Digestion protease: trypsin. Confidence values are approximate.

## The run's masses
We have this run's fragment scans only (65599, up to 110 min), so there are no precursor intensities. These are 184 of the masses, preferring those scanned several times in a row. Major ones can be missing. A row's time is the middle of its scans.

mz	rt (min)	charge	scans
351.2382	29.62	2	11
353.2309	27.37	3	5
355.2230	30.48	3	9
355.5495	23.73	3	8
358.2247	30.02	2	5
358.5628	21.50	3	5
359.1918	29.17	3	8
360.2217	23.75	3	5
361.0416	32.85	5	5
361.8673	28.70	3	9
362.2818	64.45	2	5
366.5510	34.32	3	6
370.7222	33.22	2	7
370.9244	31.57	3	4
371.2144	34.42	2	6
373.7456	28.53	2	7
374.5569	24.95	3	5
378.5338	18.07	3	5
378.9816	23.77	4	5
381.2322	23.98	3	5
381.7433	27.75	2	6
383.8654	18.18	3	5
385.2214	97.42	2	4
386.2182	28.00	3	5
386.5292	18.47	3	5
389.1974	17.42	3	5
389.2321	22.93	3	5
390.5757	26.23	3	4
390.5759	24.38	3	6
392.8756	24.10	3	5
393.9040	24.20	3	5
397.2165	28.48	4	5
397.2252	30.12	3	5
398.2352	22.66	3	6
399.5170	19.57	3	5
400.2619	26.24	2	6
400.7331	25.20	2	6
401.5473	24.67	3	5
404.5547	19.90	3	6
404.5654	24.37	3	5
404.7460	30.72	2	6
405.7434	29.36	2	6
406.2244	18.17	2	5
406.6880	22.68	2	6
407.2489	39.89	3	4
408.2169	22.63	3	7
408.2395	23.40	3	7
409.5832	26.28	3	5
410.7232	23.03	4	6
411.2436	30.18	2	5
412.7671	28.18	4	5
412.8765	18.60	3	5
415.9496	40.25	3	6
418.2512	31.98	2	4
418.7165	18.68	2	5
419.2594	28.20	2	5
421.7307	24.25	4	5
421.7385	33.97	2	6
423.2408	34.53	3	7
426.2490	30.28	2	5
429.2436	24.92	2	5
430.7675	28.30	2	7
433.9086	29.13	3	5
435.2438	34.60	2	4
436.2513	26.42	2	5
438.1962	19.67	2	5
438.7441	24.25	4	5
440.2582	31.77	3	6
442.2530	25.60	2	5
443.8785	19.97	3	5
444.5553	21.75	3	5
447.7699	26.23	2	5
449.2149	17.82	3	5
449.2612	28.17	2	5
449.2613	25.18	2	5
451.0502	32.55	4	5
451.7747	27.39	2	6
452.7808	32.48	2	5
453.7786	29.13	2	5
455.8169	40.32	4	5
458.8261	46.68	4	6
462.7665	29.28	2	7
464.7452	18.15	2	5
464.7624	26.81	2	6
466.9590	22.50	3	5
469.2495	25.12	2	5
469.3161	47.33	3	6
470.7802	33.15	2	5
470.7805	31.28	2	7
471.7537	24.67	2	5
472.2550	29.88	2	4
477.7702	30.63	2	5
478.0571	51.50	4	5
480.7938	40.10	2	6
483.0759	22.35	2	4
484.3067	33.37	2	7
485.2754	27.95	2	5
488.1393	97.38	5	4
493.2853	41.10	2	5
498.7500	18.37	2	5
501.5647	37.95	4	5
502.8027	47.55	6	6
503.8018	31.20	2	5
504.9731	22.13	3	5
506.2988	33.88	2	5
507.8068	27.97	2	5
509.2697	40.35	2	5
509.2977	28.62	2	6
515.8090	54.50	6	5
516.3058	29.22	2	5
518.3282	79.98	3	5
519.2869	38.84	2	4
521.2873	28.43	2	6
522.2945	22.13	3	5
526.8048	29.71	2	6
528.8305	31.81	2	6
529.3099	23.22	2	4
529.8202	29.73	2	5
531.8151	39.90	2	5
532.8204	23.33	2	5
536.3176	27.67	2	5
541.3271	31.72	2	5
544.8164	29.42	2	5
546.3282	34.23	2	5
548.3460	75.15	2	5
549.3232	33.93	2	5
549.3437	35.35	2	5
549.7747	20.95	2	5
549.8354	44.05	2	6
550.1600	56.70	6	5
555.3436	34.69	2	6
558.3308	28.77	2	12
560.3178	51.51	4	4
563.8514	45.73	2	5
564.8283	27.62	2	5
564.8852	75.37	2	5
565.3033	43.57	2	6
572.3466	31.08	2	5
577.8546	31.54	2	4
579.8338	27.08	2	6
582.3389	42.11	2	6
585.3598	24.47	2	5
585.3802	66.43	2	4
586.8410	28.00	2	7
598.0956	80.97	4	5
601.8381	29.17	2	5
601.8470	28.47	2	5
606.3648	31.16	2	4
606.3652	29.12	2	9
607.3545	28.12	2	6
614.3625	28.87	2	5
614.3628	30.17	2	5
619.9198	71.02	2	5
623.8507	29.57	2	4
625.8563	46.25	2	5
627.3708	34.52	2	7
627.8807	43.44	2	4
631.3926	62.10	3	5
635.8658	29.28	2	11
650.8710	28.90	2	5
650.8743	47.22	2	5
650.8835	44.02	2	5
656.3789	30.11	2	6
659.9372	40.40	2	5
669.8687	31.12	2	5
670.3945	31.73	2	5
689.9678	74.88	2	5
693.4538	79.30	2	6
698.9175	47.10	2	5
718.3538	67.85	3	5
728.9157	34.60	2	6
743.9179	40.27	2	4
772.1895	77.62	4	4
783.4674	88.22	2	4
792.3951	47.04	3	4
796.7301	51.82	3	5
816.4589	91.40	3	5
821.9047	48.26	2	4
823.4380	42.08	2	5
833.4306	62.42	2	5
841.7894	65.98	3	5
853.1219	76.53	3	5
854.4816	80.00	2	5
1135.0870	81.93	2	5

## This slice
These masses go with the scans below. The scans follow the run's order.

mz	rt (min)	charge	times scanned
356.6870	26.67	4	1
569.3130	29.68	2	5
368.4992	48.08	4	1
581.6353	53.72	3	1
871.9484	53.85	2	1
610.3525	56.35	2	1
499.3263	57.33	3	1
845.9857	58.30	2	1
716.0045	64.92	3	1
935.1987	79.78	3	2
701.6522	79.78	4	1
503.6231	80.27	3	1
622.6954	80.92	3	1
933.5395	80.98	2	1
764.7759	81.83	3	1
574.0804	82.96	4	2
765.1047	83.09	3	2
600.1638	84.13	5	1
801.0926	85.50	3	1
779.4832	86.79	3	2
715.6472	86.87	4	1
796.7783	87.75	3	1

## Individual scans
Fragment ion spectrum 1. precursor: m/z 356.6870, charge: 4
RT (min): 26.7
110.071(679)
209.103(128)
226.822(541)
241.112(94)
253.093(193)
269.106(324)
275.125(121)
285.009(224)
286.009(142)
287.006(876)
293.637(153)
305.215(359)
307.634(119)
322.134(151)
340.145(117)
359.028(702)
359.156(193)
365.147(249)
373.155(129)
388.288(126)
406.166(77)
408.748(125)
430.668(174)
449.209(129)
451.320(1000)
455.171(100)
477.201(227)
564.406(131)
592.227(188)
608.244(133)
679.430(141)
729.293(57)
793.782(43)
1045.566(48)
First choice: MHHAMHDLK(tmtpro)
Probability: 0.99
Peak identities: 451.320 -> y1 | 110.071 -> immonium H | 305.215 -> intact tag | 269.106 -> b2 | 477.201 -> b4 | 430.668 -> b7^2+ | 679.430 -> y3 | 608.244 -> b5 | 564.406 -> y2 | 373.155 -> b6^2+ | 449.209 -> a4 | 408.748 -> y4^2+ | 340.145 -> int(HAM) | 455.171 -> int(AMHD) | 241.112 -> a2 | 406.166 -> b3

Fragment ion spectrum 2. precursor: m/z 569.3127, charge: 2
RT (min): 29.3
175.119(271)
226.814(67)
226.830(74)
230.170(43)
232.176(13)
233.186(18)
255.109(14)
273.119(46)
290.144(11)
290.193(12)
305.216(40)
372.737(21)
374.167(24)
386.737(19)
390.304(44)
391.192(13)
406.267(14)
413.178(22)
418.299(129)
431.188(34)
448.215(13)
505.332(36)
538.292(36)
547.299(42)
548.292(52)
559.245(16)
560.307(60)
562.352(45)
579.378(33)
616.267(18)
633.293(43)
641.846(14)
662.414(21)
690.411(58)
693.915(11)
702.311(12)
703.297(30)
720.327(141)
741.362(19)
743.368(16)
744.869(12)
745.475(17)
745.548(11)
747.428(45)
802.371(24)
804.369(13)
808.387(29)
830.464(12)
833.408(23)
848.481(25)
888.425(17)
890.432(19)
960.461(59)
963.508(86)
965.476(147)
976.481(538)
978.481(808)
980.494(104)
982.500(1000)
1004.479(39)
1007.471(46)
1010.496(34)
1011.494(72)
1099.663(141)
First choice: (tmtpro)-ISGQGTDR
Probability: 0.99
Peak identities: 175.119 -> y1 | 720.327 -> y7 | 418.299 -> b1 | 963.508 -> b7 | 560.307 -> precursor-18^2+ | 690.411 -> b4 | 273.119 -> y2-17 | 747.428 -> b5 | 562.352 -> b3 | 390.304 -> a1 | 633.293 -> y6 | 305.216 -> intact tag | 505.332 -> b2 | 431.188 -> y4-17 | 703.297 -> y7-17 | 848.481 -> b6 | 374.167 -> y3-17 | 662.414 -> a4 | 616.267 -> y6-17 | 559.245 -> y5-17 | 448.215 -> y4 | 391.192 -> y3 | 702.311 -> y7-18 | 830.464 -> b6-18 | 290.144 -> y2

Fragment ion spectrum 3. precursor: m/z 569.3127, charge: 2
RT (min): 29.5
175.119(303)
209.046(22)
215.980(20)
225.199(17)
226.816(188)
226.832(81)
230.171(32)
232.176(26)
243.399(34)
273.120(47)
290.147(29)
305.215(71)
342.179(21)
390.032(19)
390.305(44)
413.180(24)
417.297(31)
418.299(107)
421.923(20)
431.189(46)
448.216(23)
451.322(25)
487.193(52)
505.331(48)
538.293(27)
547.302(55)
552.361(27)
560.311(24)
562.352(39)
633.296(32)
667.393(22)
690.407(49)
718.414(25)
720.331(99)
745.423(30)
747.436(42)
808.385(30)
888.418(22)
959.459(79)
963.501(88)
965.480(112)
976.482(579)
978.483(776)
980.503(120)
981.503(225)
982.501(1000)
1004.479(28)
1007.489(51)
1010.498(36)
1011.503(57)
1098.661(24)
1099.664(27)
The same precursor as scan 2 and at about the same time. The peaks in common include scan 2's b4, b5, b7, y1, y2, y4, y6 and y7.
First choice: (tmtpro)-ISGQGTDR
Probability: 0.99
Peak identities: 175.119 -> y1 | 418.299 -> b1 | 720.331 -> y7 | 963.501 -> b7 | 305.215 -> intact tag | 690.407 -> b4 | 505.331 -> b2 | 273.120 -> y2-17 | 431.189 -> y4-17 | 390.305 -> a1 | 747.436 -> b5 | 562.352 -> b3 | 633.296 -> y6 | 290.147 -> y2 | 560.311 -> precursor-18^2+ | 448.216 -> y4

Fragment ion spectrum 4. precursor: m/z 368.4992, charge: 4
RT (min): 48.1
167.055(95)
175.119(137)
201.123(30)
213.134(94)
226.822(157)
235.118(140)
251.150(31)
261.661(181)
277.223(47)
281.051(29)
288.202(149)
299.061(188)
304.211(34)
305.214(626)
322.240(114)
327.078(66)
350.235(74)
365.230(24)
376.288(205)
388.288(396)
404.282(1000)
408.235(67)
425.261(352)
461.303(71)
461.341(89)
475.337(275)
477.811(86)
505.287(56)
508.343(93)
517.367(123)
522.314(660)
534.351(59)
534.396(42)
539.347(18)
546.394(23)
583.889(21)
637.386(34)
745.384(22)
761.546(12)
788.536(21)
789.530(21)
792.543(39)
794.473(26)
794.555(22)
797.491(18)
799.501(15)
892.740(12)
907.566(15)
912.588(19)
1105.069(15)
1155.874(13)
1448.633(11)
First choice: (tmtpro)-VLK(tmtpro)PHLR
Probability: 0.99
Peak identities: 404.282 -> b1 | 522.314 -> y4 | 305.214 -> intact tag | 425.261 -> y3 | 475.337 -> b3^2+ | 376.288 -> a1 | 261.661 -> y4^2+ | 288.202 -> y2 | 235.118 -> int(PH) | 175.119 -> y1 | 517.367 -> b2 | 213.134 -> y3^2+ | 477.811 -> y5^2+ | 408.235 -> y3-17 | 534.351 -> y6^2+ | 505.287 -> y4-17 | 251.150 -> int(HL) | 546.394 -> int(LK(tmtpro))

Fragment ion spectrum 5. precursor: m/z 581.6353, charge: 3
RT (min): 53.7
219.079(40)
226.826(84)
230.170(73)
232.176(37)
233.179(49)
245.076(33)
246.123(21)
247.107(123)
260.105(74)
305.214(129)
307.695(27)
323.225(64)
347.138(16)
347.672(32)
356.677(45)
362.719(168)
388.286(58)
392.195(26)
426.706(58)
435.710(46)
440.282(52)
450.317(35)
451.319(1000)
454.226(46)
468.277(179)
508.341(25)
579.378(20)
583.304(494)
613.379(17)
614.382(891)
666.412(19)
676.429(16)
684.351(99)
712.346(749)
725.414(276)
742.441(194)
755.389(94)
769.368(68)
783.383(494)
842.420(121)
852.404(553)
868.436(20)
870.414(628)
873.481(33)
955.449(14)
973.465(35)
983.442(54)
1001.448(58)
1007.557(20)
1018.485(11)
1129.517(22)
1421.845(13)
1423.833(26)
First choice: (tmtpro)-YDEASMQYK(tmtpro)
Probability: 0.99
Peak identities: 451.319 -> y1 | 614.382 -> y2 | 712.346 -> b3 | 870.414 -> b5 | 852.404 -> b5-18 | 783.383 -> b4 | 583.304 -> b2 | 725.414 -> y3-17 | 742.441 -> y3 | 468.277 -> b1 | 305.214 -> intact tag | 842.420 -> a5 | 684.351 -> a3 | 755.389 -> a4 | 260.105 -> int(MQ) | 1001.448 -> b6 | 983.442 -> b6-18 | 440.282 -> a1 | 219.079 -> int(SM) | 973.465 -> a6 | 873.481 -> y4 | 245.076 -> int(DE) | 307.695 -> y2^2+ | 1129.517 -> b7 | 347.138 -> int(SMQ)

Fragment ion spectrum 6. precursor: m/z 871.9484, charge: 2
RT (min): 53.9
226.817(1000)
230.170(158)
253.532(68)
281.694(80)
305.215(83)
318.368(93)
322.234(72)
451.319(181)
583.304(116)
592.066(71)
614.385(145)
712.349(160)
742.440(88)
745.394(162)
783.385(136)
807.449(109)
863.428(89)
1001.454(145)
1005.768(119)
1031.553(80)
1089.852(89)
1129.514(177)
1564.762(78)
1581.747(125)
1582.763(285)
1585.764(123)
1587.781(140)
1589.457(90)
The same neutral mass as scan 5, at another charge and at about the same time. Shared peaks include that scan's b2, b3, b4, b6, b7, y1, y2 and y3.
First choice: (tmtpro)-YDEASMQYK(tmtpro)
Probability: 0.99
Peak identities: 451.319 -> y1 | 1129.514 -> b7 | 712.349 -> b3 | 614.385 -> y2 | 1001.454 -> b6 | 783.385 -> b4 | 583.304 -> b2 | 863.428 -> precursor-17^2+ | 742.440 -> y3 | 305.215 -> intact tag | 1031.553 -> y6

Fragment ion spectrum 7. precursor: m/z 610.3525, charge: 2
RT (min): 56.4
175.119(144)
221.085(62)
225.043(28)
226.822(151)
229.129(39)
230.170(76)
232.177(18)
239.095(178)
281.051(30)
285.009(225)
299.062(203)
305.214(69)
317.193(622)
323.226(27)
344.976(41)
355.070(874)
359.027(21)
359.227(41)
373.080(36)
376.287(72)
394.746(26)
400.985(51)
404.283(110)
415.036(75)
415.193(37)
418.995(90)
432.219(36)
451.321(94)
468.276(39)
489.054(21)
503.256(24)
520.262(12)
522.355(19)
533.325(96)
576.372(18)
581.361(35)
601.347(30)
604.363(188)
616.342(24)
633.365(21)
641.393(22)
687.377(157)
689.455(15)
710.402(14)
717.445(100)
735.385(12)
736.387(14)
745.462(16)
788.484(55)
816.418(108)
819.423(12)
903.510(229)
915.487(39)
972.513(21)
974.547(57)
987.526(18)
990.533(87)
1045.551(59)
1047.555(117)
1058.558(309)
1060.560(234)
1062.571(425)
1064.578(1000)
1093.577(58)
First choice: (tmtpro)-VQ(deam)ALADAAR
Probability: 0.99
Peak identities: 317.193 -> y3 | 903.510 -> b6 | 604.363 -> b3 | 687.377 -> y7 | 175.119 -> y1 | 404.283 -> b1 | 816.418 -> y8 | 717.445 -> b4 | 533.325 -> b2 | 376.287 -> a1 | 305.214 -> intact tag | 974.547 -> b7 | 788.484 -> b5 | 229.129 -> y2-17 | 415.193 -> y4-17 | 432.219 -> y4 | 601.347 -> precursor-18^2+ | 503.256 -> y5 | 616.342 -> y6 | 576.372 -> a3 | 689.455 -> a4

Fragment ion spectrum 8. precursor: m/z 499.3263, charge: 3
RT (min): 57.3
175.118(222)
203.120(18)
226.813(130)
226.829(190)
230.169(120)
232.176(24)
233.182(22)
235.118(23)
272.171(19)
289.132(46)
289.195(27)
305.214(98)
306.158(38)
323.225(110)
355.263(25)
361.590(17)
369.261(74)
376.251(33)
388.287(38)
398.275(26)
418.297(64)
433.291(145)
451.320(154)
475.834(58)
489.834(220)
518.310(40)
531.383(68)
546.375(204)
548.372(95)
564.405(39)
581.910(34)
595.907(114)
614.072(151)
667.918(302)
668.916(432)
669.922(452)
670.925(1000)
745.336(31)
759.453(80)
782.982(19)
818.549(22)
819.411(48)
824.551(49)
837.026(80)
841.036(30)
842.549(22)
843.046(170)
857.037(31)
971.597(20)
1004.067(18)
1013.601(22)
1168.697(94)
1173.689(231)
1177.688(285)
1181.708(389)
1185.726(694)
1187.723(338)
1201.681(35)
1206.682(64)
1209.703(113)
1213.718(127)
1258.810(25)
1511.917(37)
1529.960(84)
First choice: (tmtpro)-K(tmtpro)QLIVMR
Probability: 0.90
Peak identities: 175.118 -> y1 | 489.834 -> b3^2+ | 546.375 -> b4^2+ | 433.291 -> b2^2+ | 595.907 -> b5^2+ | 305.214 -> intact tag | 759.453 -> y6 | 369.261 -> b1^2+ | 289.132 -> y2-17 | 518.310 -> y4 | 306.158 -> y2 | 203.120 -> y3^2+

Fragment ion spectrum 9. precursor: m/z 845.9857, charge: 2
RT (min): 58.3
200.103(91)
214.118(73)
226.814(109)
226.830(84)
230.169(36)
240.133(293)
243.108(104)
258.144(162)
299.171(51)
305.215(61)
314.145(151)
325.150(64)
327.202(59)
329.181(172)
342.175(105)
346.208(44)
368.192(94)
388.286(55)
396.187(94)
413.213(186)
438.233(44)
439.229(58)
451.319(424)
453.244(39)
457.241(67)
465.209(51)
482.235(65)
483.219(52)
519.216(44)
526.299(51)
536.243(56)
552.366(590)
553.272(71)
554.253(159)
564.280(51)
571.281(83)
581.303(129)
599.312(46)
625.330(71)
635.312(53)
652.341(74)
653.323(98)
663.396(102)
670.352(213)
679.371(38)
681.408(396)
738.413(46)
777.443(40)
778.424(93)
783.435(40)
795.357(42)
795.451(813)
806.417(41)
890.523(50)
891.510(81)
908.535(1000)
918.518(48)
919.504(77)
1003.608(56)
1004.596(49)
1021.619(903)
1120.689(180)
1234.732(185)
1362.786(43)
First choice: ASVAQNVILNETK(tmtpro)
Probability: 0.99
Peak identities: 908.535 -> y5 | 1021.619 -> y6 | 795.451 -> y4 | 552.366 -> y2 | 451.319 -> y1 | 681.408 -> y3 | 240.133 -> b3-18 | 670.352 -> b7 | 413.213 -> int(VAQN) | 1234.732 -> y8 | 1120.689 -> y7 | 329.181 -> b4 | 258.144 -> b3 | 554.253 -> b6-17 | 314.145 -> int(AQN) | 342.175 -> int(QNV) | 243.108 -> int(QN) | 663.396 -> y3-18 | 653.323 -> b7-17 | 778.424 -> y4-17 | 200.103 -> int(AQ) | 571.281 -> b6 | 891.510 -> y5-17 | 652.341 -> b7-18 | 214.118 -> int(NV) | 553.272 -> b6-18 | 457.241 -> b5 | 305.215 -> intact tag | 327.202 -> int(NVI) | 439.229 -> b5-18 | 1003.608 -> y6-18 | 299.171 -> int(VAQ) | 890.523 -> y5-18 | 1004.596 -> y6-17 | 1362.786 -> y9 | 783.435 -> b8 | 777.443 -> y4-18

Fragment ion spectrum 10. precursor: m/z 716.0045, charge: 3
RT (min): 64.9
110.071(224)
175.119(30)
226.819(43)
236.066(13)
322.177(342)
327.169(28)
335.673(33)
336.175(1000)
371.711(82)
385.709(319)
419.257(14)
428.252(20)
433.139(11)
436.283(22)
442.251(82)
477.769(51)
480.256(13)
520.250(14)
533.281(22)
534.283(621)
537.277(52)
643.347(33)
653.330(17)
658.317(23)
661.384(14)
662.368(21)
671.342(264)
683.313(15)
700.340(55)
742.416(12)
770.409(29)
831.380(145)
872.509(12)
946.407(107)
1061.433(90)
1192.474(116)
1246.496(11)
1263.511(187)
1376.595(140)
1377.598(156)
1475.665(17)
First choice: (tmtpro)-GGDHVIAMDDMYGGTFR
Probability: 0.99
Peak identities: 336.175 -> b4^2+ | 534.283 -> b3 | 385.709 -> b5^2+ | 671.342 -> b4 | 110.071 -> immonium H | 1263.511 -> y11 | 1377.598 -> y12 isotope | 831.380 -> y7 | 1376.595 -> y12 | 1192.474 -> y10 | 946.407 -> y8 | 1061.433 -> y9 | 442.251 -> b6^2+ | 700.340 -> y6 | 537.277 -> y5 | 477.769 -> b7^2+ | 643.347 -> a4 | 175.119 -> y1 | 770.409 -> b5 | 327.169 -> b4-18^2+ | 658.317 -> b10^2+ | 653.330 -> b4-18 | 1475.665 -> y13 | 683.313 -> y6-17 | 520.250 -> y5-17 | 419.257 -> b2 | 480.256 -> y4 | 742.416 -> a5 | 433.139 -> int(AMDD) | 1246.496 -> y11-17

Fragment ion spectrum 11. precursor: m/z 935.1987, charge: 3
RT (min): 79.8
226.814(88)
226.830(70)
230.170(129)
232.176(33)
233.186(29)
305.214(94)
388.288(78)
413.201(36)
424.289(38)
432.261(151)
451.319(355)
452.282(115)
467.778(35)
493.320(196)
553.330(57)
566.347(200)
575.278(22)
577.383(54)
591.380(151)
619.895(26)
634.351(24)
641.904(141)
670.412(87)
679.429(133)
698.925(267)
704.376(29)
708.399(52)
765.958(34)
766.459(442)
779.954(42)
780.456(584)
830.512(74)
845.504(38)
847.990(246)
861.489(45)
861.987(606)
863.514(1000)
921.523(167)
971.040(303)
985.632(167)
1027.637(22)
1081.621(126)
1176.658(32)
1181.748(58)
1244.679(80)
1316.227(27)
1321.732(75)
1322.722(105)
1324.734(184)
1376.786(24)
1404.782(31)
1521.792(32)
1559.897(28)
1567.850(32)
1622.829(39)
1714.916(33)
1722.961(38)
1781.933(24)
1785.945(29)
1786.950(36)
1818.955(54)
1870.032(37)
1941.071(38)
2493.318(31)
First choice: (tmtpro)-FTK(tmtpro)PVTGGYYFAPSLDK(tmtpro)
Probability: 0.99
Peak identities: 863.514 -> y5 | 861.987 -> b10^2+ | 780.456 -> b9^2+ | 766.459 -> y4 | 451.319 -> y1 | 971.040 -> b12^2+ | 698.925 -> b8^2+ | 566.347 -> y2 | 493.320 -> b3^2+ | 985.632 -> b3 | 432.261 -> y5^2+ | 591.380 -> b5^2+ | 641.904 -> b6^2+ | 679.429 -> y3 | 1081.621 -> y7 | 452.282 -> b1 | 305.214 -> intact tag | 670.412 -> b7^2+ | 1244.679 -> y8 | 1181.748 -> b5 | 553.330 -> b2 | 1818.955 -> y14 | 1622.829 -> y12 | 424.289 -> a1 | 1941.071 -> b12 | 845.504 -> y5-18 | 1722.961 -> b10 | 1870.032 -> b11 | 413.201 -> int(PSLD) | 467.778 -> y6^2+ | 1521.792 -> y11 | 1176.658 -> y16^2+ | 704.376 -> y9^2+ | 1559.897 -> b9 | 575.278 -> int(PVTGGY)

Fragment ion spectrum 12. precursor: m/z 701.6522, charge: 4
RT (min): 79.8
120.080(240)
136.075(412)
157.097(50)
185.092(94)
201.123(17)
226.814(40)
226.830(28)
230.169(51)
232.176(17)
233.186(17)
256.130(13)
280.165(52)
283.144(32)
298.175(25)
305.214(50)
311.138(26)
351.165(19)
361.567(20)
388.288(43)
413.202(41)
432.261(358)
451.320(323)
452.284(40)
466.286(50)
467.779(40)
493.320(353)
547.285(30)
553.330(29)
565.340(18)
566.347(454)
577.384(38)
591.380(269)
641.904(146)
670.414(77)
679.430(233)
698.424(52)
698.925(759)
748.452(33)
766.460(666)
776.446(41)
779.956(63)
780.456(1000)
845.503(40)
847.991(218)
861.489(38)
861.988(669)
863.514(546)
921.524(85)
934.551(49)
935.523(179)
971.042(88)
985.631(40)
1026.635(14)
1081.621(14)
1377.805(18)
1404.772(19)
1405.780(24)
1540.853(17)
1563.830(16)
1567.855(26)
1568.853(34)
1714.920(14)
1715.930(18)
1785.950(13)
The same neutral mass as scan 11, in a different charge state and at about the same time. Recurring here: scan 11's y1, y2, y3, y4, y5, y5^2+, y6^2+ and y7.
First choice: (tmtpro)-FTK(tmtpro)PVTGGYYFAPSLDK(tmtpro)
Probability: 0.99
Peak identities: 780.456 -> b9^2+ | 698.925 -> b8^2+ | 861.988 -> b10^2+ | 766.460 -> y4 | 863.514 -> y5 | 566.347 -> y2 | 136.075 -> immonium Y | 432.261 -> y5^2+ | 493.320 -> b3^2+ | 451.320 -> y1 | 591.380 -> b5^2+ | 120.080 -> immonium F | 679.430 -> y3 | 935.523 -> b11^2+ | 641.904 -> b6^2+ | 185.092 -> int(PS) | 971.042 -> b12^2+ | 670.414 -> b7^2+ | 280.165 -> int(PVT-18) | 305.214 -> intact tag | 157.097 -> int(PS-28) | 934.551 -> y6 | 413.202 -> int(PSLD) | 985.631 -> b3 | 452.284 -> b1 | 467.779 -> y6^2+ | 845.503 -> y5-18 | 748.452 -> y4-18 | 283.144 -> int(YF-28) | 553.330 -> b2 | 311.138 -> int(YF) | 298.175 -> int(PVT) | 201.123 -> int(VT) | 1081.621 -> y7 | 256.130 -> int(APS)

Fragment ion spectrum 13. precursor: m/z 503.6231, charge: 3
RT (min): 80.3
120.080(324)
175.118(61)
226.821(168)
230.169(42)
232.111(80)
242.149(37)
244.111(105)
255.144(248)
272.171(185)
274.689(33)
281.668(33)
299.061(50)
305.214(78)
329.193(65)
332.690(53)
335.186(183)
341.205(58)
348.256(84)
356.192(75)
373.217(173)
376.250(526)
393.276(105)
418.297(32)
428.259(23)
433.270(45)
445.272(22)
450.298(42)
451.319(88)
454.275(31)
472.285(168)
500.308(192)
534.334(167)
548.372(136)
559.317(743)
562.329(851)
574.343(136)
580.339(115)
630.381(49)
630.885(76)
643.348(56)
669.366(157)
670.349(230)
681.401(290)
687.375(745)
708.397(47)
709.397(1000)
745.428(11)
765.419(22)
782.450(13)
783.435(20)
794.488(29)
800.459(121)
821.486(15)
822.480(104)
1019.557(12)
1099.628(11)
First choice: (tmtpro)-AWFIQSVTPR
Probability: 0.99
Peak identities: 709.397 -> b3 | 562.329 -> b2 | 687.375 -> y6 | 559.317 -> y5 | 376.250 -> b1 | 120.080 -> immonium F | 681.401 -> a3 | 255.144 -> y2-17 | 670.349 -> y6-17 | 272.171 -> y2 | 335.186 -> y6-18^2+ | 373.217 -> y3 | 472.285 -> y4 | 534.334 -> a2 | 669.366 -> y6-18 | 800.459 -> y7 | 822.480 -> b4 | 348.256 -> a1 | 305.214 -> intact tag | 356.192 -> y3-17 | 175.118 -> y1 | 242.149 -> int(IQ) | 454.275 -> y4-18 | 794.488 -> a4 | 783.435 -> y7-17 | 782.450 -> y7-18 | 1019.557 -> b6-18

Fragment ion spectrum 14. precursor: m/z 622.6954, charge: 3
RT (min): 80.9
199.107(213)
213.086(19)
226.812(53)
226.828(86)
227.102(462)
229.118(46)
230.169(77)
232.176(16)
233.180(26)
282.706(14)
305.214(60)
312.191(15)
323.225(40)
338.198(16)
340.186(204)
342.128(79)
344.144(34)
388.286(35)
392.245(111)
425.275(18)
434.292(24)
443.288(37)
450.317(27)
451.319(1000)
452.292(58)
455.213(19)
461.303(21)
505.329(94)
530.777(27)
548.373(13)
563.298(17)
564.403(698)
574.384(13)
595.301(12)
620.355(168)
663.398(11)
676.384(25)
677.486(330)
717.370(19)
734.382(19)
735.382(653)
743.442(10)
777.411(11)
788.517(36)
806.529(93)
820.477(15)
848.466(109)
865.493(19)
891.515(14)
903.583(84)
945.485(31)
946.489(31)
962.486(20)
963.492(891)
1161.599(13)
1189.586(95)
First choice: (tmtpro)-SLDDLDPELIK(tmtpro)
Probability: 0.50
Not ruled out: (tmtpro)-SLDDLDPELLK(tmtpro) (confidence 0.50)
These differ only by I and L, which have the same mass.
Peak identities for the first candidate: 451.319 -> y1 | 963.492 -> b6 | 564.403 -> y2 | 735.382 -> b4 | 227.102 -> int(PE) | 677.486 -> y3 | 199.107 -> int(PE-28) | 340.186 -> int(PEL) | 620.355 -> b3 | 392.245 -> b1 | 848.466 -> b5 | 1189.586 -> b8 | 505.329 -> b2 | 806.529 -> y4 | 903.583 -> y5 | 342.128 -> int(DPE) | 305.214 -> intact tag | 452.292 -> y5^2+ | 229.118 -> int(LD) | 443.288 -> y5-18^2+ | 788.517 -> y4-18 | 344.144 -> int(LDD) | 946.489 -> b6-18 isotope | 945.485 -> b6-18 | 434.292 -> y1-17 | 213.086 -> int(DP) | 717.370 -> b4-18 | 455.213 -> int(LDPE) | 282.706 -> y2^2+ | 1161.599 -> a8

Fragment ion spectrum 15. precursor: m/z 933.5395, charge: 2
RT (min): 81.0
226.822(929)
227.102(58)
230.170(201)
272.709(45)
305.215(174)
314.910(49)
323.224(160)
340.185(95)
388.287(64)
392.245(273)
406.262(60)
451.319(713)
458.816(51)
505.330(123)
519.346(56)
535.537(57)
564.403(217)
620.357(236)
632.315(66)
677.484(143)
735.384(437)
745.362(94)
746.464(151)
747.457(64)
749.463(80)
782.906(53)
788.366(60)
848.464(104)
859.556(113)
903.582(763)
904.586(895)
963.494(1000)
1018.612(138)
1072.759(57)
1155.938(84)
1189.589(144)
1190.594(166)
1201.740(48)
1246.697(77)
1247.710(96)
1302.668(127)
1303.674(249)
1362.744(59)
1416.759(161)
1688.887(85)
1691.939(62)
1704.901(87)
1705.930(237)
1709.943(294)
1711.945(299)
First choice: (tmtpro)-SLDDLDPELIK(tmtpro)
Probability: 0.50
Not ruled out: (tmtpro)-SLDDLDPELLK(tmtpro) (confidence 0.50)
These differ only by I and L, which have the same mass.
Peak identities for the first candidate: 963.494 -> b6 | 903.582 -> y5 | 451.319 -> y1 | 735.384 -> b4 | 392.245 -> b1 | 620.357 -> b3 | 564.403 -> y2 | 305.215 -> intact tag | 1190.594 -> b8 isotope | 1189.589 -> b8 | 677.484 -> y3 | 1018.612 -> y6 | 1302.668 -> b9 | 505.330 -> b2 | 848.464 -> b5 | 340.185 -> int(PEL) | 227.102 -> int(PE)

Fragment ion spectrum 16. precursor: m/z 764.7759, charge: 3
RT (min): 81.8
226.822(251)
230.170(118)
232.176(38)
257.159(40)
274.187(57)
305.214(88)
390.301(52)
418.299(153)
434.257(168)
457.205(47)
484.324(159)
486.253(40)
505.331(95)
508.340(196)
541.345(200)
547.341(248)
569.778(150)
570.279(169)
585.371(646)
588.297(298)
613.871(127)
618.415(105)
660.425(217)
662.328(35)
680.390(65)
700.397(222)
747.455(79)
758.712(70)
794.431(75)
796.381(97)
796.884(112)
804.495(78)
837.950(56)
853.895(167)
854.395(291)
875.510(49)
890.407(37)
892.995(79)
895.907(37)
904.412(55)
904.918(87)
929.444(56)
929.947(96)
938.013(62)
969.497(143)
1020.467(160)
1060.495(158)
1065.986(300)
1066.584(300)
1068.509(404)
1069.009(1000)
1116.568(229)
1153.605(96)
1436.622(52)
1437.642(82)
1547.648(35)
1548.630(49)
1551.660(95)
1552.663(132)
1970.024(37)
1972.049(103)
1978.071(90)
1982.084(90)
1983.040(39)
First choice: (tmtpro)-LSLWFDK(tmtpro)NGDGK(tmtpro)
Probability: 0.99
Peak identities: 1066.584 -> b6 | 508.340 -> y2 | 418.299 -> b1 | 613.871 -> y6^2+ | 618.415 -> b3 | 505.331 -> b2 | 305.214 -> intact tag | 892.995 -> b10^2+ | 804.495 -> b4 | 794.431 -> y5 | 680.390 -> y4 | 938.013 -> y11^2+ | 837.950 -> y9^2+ | 390.301 -> a1

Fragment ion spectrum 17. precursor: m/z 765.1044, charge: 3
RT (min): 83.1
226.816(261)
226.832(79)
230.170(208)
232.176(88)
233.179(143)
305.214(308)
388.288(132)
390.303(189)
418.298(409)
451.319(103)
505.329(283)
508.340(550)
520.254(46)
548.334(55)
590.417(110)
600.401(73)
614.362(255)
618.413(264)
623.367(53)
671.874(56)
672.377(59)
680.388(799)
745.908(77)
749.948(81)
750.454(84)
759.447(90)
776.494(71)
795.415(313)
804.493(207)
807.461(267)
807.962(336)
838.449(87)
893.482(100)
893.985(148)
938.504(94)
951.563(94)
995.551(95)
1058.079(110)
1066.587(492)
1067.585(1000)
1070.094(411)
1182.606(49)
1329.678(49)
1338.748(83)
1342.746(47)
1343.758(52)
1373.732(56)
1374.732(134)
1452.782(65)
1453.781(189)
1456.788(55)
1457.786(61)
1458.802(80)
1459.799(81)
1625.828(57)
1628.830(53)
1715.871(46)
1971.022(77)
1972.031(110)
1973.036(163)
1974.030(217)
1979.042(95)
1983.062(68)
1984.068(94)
Against scan 16, the neutral mass is about 0.99 Da heavier. Recurring here: that scan's b1, b2, b3, b4, b6, y2 and y4. Moved by the same mass, divided by the ion's charge: that scan's b10^2+ to 893.482, y5 to 795.415, y6^2+ to 614.362, y9^2+ to 838.449, y11^2+ to 938.504.
First choice: (tmtpro)-LSLWFDK(tmtpro)N(deam)GDGK(tmtpro)
Probability: 0.99
Peak identities: 680.388 -> y4 | 508.340 -> y2 | 1066.587 -> b6 | 418.298 -> b1 | 807.962 -> b8^2+ isotope | 795.415 -> y5 | 305.214 -> intact tag | 505.329 -> b2 | 807.461 -> b8^2+ | 618.413 -> b3 | 614.362 -> y6^2+ | 804.493 -> b4 | 390.303 -> a1 | 893.985 -> b10^2+ isotope | 590.417 -> a3 | 451.319 -> y1 | 893.482 -> b10^2+ | 951.563 -> b5 | 938.504 -> y11^2+ | 838.449 -> y9^2+ | 750.454 -> b7^2+ isotope | 749.948 -> b7^2+ | 600.401 -> b3-18 | 776.494 -> a4 | 672.377 -> y7^2+ isotope | 671.874 -> y7^2+ | 548.334 -> int(DK(tmtpro)) | 623.367 -> y3 | 1343.758 -> y7 isotope | 1342.746 -> y7

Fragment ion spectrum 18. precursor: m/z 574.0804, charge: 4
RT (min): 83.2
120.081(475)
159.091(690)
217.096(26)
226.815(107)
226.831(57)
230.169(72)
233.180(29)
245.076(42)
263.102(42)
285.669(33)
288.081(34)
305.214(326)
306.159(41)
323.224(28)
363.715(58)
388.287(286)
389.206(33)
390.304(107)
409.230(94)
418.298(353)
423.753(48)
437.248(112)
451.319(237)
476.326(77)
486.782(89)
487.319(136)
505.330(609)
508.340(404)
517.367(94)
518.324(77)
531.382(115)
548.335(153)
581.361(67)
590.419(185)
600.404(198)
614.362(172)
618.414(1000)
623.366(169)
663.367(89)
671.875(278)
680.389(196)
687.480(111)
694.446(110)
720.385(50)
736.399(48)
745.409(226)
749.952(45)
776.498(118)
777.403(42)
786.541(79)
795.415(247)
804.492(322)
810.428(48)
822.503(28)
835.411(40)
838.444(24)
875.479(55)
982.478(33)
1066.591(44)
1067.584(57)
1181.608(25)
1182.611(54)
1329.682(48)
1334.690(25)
Same neutral mass as scan 17, at another charge and at about the same time. The peaks in common include that scan's y1, y2, y3, y4, y5, y6^2+, y7^2+ and y9^2+.
First choice: (tmtpro)-LSLWFDK(tmtpro)N(deam)GDGK(tmtpro)
Probability: 0.99
Peak identities: 618.414 -> b3 | 159.091 -> immonium W | 505.330 -> b2 | 120.081 -> immonium F | 508.340 -> y2 | 418.298 -> b1 | 305.214 -> intact tag | 804.492 -> b4 | 671.875 -> y7^2+ | 795.415 -> y5 | 451.319 -> y1 | 745.409 -> y8^2+ | 600.404 -> b3-18 | 680.389 -> y4 | 590.419 -> a3 | 614.362 -> y6^2+ | 623.366 -> y3 | 548.335 -> int(DK(tmtpro)) | 487.319 -> b2-18 | 776.498 -> a4 | 390.304 -> a1 | 663.367 -> y4-17 | 720.385 -> int(DK(tmtpro)N(deam)G) | 736.399 -> y8-18^2+ | 810.428 -> int(FDK(tmtpro)N(deam)) | 749.952 -> b7^2+ | 1066.591 -> b6 | 263.102 -> int(FD) | 777.403 -> y5-18 | 288.081 -> int(N(deam)GD) | 389.206 -> y5-18^2+ | 838.444 -> y9^2+

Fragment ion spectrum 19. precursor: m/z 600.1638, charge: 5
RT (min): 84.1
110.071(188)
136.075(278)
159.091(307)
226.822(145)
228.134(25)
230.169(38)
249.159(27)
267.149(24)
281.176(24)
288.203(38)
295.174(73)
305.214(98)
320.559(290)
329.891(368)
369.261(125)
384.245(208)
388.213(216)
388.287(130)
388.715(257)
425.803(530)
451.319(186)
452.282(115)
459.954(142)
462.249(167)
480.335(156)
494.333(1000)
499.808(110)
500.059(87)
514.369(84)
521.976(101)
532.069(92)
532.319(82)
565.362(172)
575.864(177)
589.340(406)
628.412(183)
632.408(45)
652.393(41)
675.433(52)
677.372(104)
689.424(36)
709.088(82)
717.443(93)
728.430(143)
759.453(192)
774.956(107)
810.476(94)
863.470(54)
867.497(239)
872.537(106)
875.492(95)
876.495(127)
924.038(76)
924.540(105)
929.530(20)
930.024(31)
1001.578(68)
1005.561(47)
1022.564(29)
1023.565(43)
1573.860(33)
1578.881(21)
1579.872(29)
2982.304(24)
First choice: (tmtpro)-K(tmtpro)IHYLNADK(tmtpro)ELMNLILR
Probability: 0.99
Peak identities: 494.333 -> b3^2+ | 425.803 -> b2^2+ | 329.891 -> b3^3+ | 136.075 -> immonium Y | 867.497 -> y12^2+ | 384.245 -> b4^3+ | 759.453 -> y6 | 110.071 -> immonium H | 628.412 -> y5 | 575.864 -> b4^2+ | 459.954 -> b6^3+ | 369.261 -> b1^2+ | 774.956 -> y10^2+ | 872.537 -> y7 | 924.540 -> y13^2+ isotope | 521.976 -> b8^3+ | 305.214 -> intact tag | 810.476 -> y11^2+ | 717.443 -> y9^2+ | 514.369 -> y4 | 709.088 -> b10^3+ | 924.038 -> y13^2+ | 1001.578 -> y8 | 675.433 -> int(K(tmtpro)EL) | 1005.561 -> y14^2+ | 632.408 -> b5^2+ | 288.203 -> y2 | 689.424 -> b6^2+ | 228.134 -> int(LN)

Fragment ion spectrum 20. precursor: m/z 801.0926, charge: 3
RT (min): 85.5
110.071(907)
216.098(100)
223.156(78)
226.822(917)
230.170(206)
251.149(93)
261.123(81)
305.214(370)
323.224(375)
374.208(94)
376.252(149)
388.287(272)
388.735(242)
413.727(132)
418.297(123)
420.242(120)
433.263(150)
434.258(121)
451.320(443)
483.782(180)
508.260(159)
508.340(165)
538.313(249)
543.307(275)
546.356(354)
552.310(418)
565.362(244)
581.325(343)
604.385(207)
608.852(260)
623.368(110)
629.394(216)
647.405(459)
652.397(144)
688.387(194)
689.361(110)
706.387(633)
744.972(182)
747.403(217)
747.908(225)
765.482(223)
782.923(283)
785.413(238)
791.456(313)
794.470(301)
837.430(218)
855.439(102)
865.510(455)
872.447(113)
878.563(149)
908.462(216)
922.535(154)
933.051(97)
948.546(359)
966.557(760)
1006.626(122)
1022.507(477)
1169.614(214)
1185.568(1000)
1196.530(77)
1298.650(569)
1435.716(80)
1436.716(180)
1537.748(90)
First choice: (tmtpro)-AGITFATHLYNAMPYITGR
Probability: 0.99
Peak identities: 1185.568 -> y10 | 110.071 -> immonium H | 966.557 -> b7 | 706.387 -> y6 | 1298.650 -> y11 | 1022.507 -> y9 | 647.405 -> b4 | 865.510 -> b6 | 552.310 -> b8^2+ | 305.214 -> intact tag | 948.546 -> b7-18 | 546.356 -> b3 | 794.470 -> b5 | 782.923 -> b12^2+ | 543.307 -> b8-18^2+ | 608.852 -> b9^2+ | 747.908 -> b11^2+ isotope | 837.430 -> y7 | 747.403 -> b11^2+ | 908.462 -> y8 | 629.394 -> b4-18 | 376.252 -> b1 | 689.361 -> y6-17 | 374.208 -> int(PYI) | 251.149 -> int(HL) | 261.123 -> int(PY) | 1435.716 -> y12 | 223.156 -> int(HL-28)
Probable second peptide in the scan: (tmtpro)-LAYLLQYQNSIPADGK(tmtpro), 3+, precursor 801.46. Ions: 451.320 -> y1 | 508.340 -> y2 | 623.368 -> y3 | 652.397 -> b3 | 765.482 -> b4 | 791.456 -> y5 | 878.563 -> b5 | 1006.626 -> b6

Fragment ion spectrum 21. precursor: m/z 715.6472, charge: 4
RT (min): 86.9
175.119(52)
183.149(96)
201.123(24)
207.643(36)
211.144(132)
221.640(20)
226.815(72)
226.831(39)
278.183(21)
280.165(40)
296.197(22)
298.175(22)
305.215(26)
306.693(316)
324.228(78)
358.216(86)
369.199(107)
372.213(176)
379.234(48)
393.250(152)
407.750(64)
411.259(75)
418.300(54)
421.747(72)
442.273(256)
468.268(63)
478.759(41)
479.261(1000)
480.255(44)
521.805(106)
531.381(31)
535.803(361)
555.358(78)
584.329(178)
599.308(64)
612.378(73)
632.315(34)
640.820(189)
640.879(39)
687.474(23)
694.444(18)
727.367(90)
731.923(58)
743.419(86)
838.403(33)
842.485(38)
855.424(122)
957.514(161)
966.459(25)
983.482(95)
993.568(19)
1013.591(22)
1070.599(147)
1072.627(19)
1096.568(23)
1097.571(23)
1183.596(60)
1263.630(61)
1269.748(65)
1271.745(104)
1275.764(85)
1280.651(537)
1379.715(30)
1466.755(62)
First choice: (tmtpro)-HIGMVDLPLLSVPSLQQQMVGHR
Probability: 0.99
Peak identities: 479.261 -> b6^2+ | 1280.651 -> y11 | 535.803 -> b7^2+ | 306.693 -> b3^2+ | 442.273 -> b1 | 584.329 -> b8^2+ | 372.213 -> b4^2+ | 957.514 -> b6 | 1070.599 -> b7 | 211.144 -> int(LP) | 855.424 -> y7 | 369.199 -> y3 | 183.149 -> int(LP-28) | 983.482 -> y8 | 727.367 -> y6 | 743.419 -> b4 | 324.228 -> int(LPL) | 555.358 -> b2 | 411.259 -> int(PLLS) | 612.378 -> b3 | 421.747 -> b5^2+ | 599.308 -> y5 | 468.268 -> y4 | 1466.755 -> y13 | 1263.630 -> y11-17 | 1183.596 -> y10 | 731.923 -> b11-18^2+ | 175.119 -> y1 | 280.165 -> int(PSL-18) | 842.485 -> b5 | 632.315 -> y11-17^2+ | 838.403 -> y7-17 | 1379.715 -> y12 | 305.215 -> intact tag | 966.459 -> y8-17 | 201.123 -> int(LS) | 1097.571 -> y9 isotope | 1096.568 -> y9 | 298.175 -> int(PSL) | 278.183 -> b2^2+ | 221.640 -> b1^2+

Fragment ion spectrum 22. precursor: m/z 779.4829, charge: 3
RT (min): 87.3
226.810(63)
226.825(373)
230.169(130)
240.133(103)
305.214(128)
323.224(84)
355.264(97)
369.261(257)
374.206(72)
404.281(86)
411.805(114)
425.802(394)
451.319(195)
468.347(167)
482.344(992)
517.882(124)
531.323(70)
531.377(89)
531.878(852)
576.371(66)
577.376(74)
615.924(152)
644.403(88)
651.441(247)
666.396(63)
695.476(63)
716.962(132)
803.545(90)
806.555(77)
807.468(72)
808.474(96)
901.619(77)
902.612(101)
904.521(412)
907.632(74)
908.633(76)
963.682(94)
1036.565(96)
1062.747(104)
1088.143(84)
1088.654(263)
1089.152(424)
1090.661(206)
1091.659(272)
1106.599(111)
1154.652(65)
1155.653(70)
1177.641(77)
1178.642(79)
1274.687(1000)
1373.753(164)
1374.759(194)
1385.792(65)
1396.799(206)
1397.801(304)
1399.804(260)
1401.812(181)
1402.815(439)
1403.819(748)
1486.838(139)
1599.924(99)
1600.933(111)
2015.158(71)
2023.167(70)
First choice: (tmtpro)-K(tmtpro)IIVPAAMPYILSGVR
Probability: 0.99
Peak identities: 1274.687 -> y12 | 482.344 -> b3^2+ | 531.878 -> b4^2+ | 904.521 -> y8 | 425.802 -> b2^2+ | 369.261 -> b1^2+ | 651.441 -> b7^2+ | 1374.759 -> y13 isotope | 1373.753 -> y13 | 615.924 -> b6^2+ | 1486.838 -> y14 | 716.962 -> b8^2+ | 305.214 -> intact tag | 1106.599 -> y10 | 1600.933 -> y15 isotope | 1062.747 -> b4 | 240.133 -> int(PAA) | 1599.924 -> y15 | 963.682 -> b3 | 644.403 -> y6 | 1178.642 -> y11 isotope | 1177.641 -> y11 | 374.206 -> int(PYI) | 807.468 -> y7 | 531.323 -> y5

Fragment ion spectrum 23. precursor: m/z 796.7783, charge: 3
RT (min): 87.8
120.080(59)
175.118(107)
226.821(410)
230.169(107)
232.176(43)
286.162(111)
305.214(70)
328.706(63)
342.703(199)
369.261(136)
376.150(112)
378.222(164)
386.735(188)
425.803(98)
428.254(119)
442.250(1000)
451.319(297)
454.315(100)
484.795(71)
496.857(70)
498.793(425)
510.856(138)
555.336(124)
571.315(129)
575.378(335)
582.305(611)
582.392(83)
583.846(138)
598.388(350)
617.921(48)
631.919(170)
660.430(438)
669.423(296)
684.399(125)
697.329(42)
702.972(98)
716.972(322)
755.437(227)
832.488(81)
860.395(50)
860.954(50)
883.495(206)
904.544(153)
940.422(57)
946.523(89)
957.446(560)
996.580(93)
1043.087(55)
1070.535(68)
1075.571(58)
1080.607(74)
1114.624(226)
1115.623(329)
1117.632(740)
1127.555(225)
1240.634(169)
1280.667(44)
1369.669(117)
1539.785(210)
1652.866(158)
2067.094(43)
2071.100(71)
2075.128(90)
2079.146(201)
First choice: (tmtpro)-HELAQLLGFENYAFK(tmtpro)
Probability: 0.99
Peak identities: 442.250 -> b5^2+ | 498.793 -> b6^2+ | 598.388 -> y2 | 451.319 -> y1 | 669.423 -> y3 | 755.437 -> b4 | 883.495 -> b5 | 342.703 -> b3^2+ | 378.222 -> b4^2+ | 583.846 -> b8^2+ | 571.315 -> b2 | 684.399 -> b3 | 555.336 -> b7^2+ | 286.162 -> b2^2+ | 996.580 -> b6 | 946.523 -> y5 | 832.488 -> y4 | 305.214 -> intact tag | 120.080 -> immonium F | 1075.571 -> y6
Probable second peptide in the scan: (tmtpro)-K(tmtpro)IGLELGLPYDMLYR, 3+, precursor 797.13. Ions: 175.118 -> y1 | 582.305 -> y4 | 697.329 -> y5 | 860.395 -> y6 | 957.446 -> y7 | 1070.535 -> y8 | 1127.555 -> y9 | 1240.634 -> y10 | 1539.785 -> y13 | 1652.866 -> y14

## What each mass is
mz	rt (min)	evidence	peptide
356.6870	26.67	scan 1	MHHAMHDLK(tmtpro)
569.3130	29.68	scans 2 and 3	(tmtpro)-ISGQGTDR
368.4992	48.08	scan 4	(tmtpro)-VLK(tmtpro)PHLR
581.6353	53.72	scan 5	(tmtpro)-YDEASMQYK(tmtpro)
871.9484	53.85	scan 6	(tmtpro)-YDEASMQYK(tmtpro)
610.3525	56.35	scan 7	(tmtpro)-VQ(deam)ALADAAR
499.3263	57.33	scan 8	(tmtpro)-K(tmtpro)QLIVMR
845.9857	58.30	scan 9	ASVAQNVILNETK(tmtpro)
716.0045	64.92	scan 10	(tmtpro)-GGDHVIAMDDMYGGTFR
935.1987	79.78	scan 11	(tmtpro)-FTK(tmtpro)PVTGGYYFAPSLDK(tmtpro)
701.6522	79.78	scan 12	(tmtpro)-FTK(tmtpro)PVTGGYYFAPSLDK(tmtpro)
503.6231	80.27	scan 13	(tmtpro)-AWFIQSVTPR
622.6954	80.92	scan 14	(tmtpro)-SLDDLDPELIK(tmtpro) (I or L uncertain)
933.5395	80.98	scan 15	(tmtpro)-SLDDLDPELIK(tmtpro) (I or L uncertain)
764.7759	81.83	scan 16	(tmtpro)-LSLWFDK(tmtpro)NGDGK(tmtpro)
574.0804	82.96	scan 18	(tmtpro)-LSLWFDK(tmtpro)N(deam)GDGK(tmtpro)
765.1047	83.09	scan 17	(tmtpro)-LSLWFDK(tmtpro)N(deam)GDGK(tmtpro)
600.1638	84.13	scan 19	(tmtpro)-K(tmtpro)IHYLNADK(tmtpro)ELMNLILR
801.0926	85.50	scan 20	(tmtpro)-AGITFATHLYNAMPYITGR
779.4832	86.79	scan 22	(tmtpro)-K(tmtpro)IIVPAAMPYILSGVR
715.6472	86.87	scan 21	(tmtpro)-HIGMVDLPLLSVPSLQQQMVGHR
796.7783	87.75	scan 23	(tmtpro)-HELAQLLGFENYAFK(tmtpro)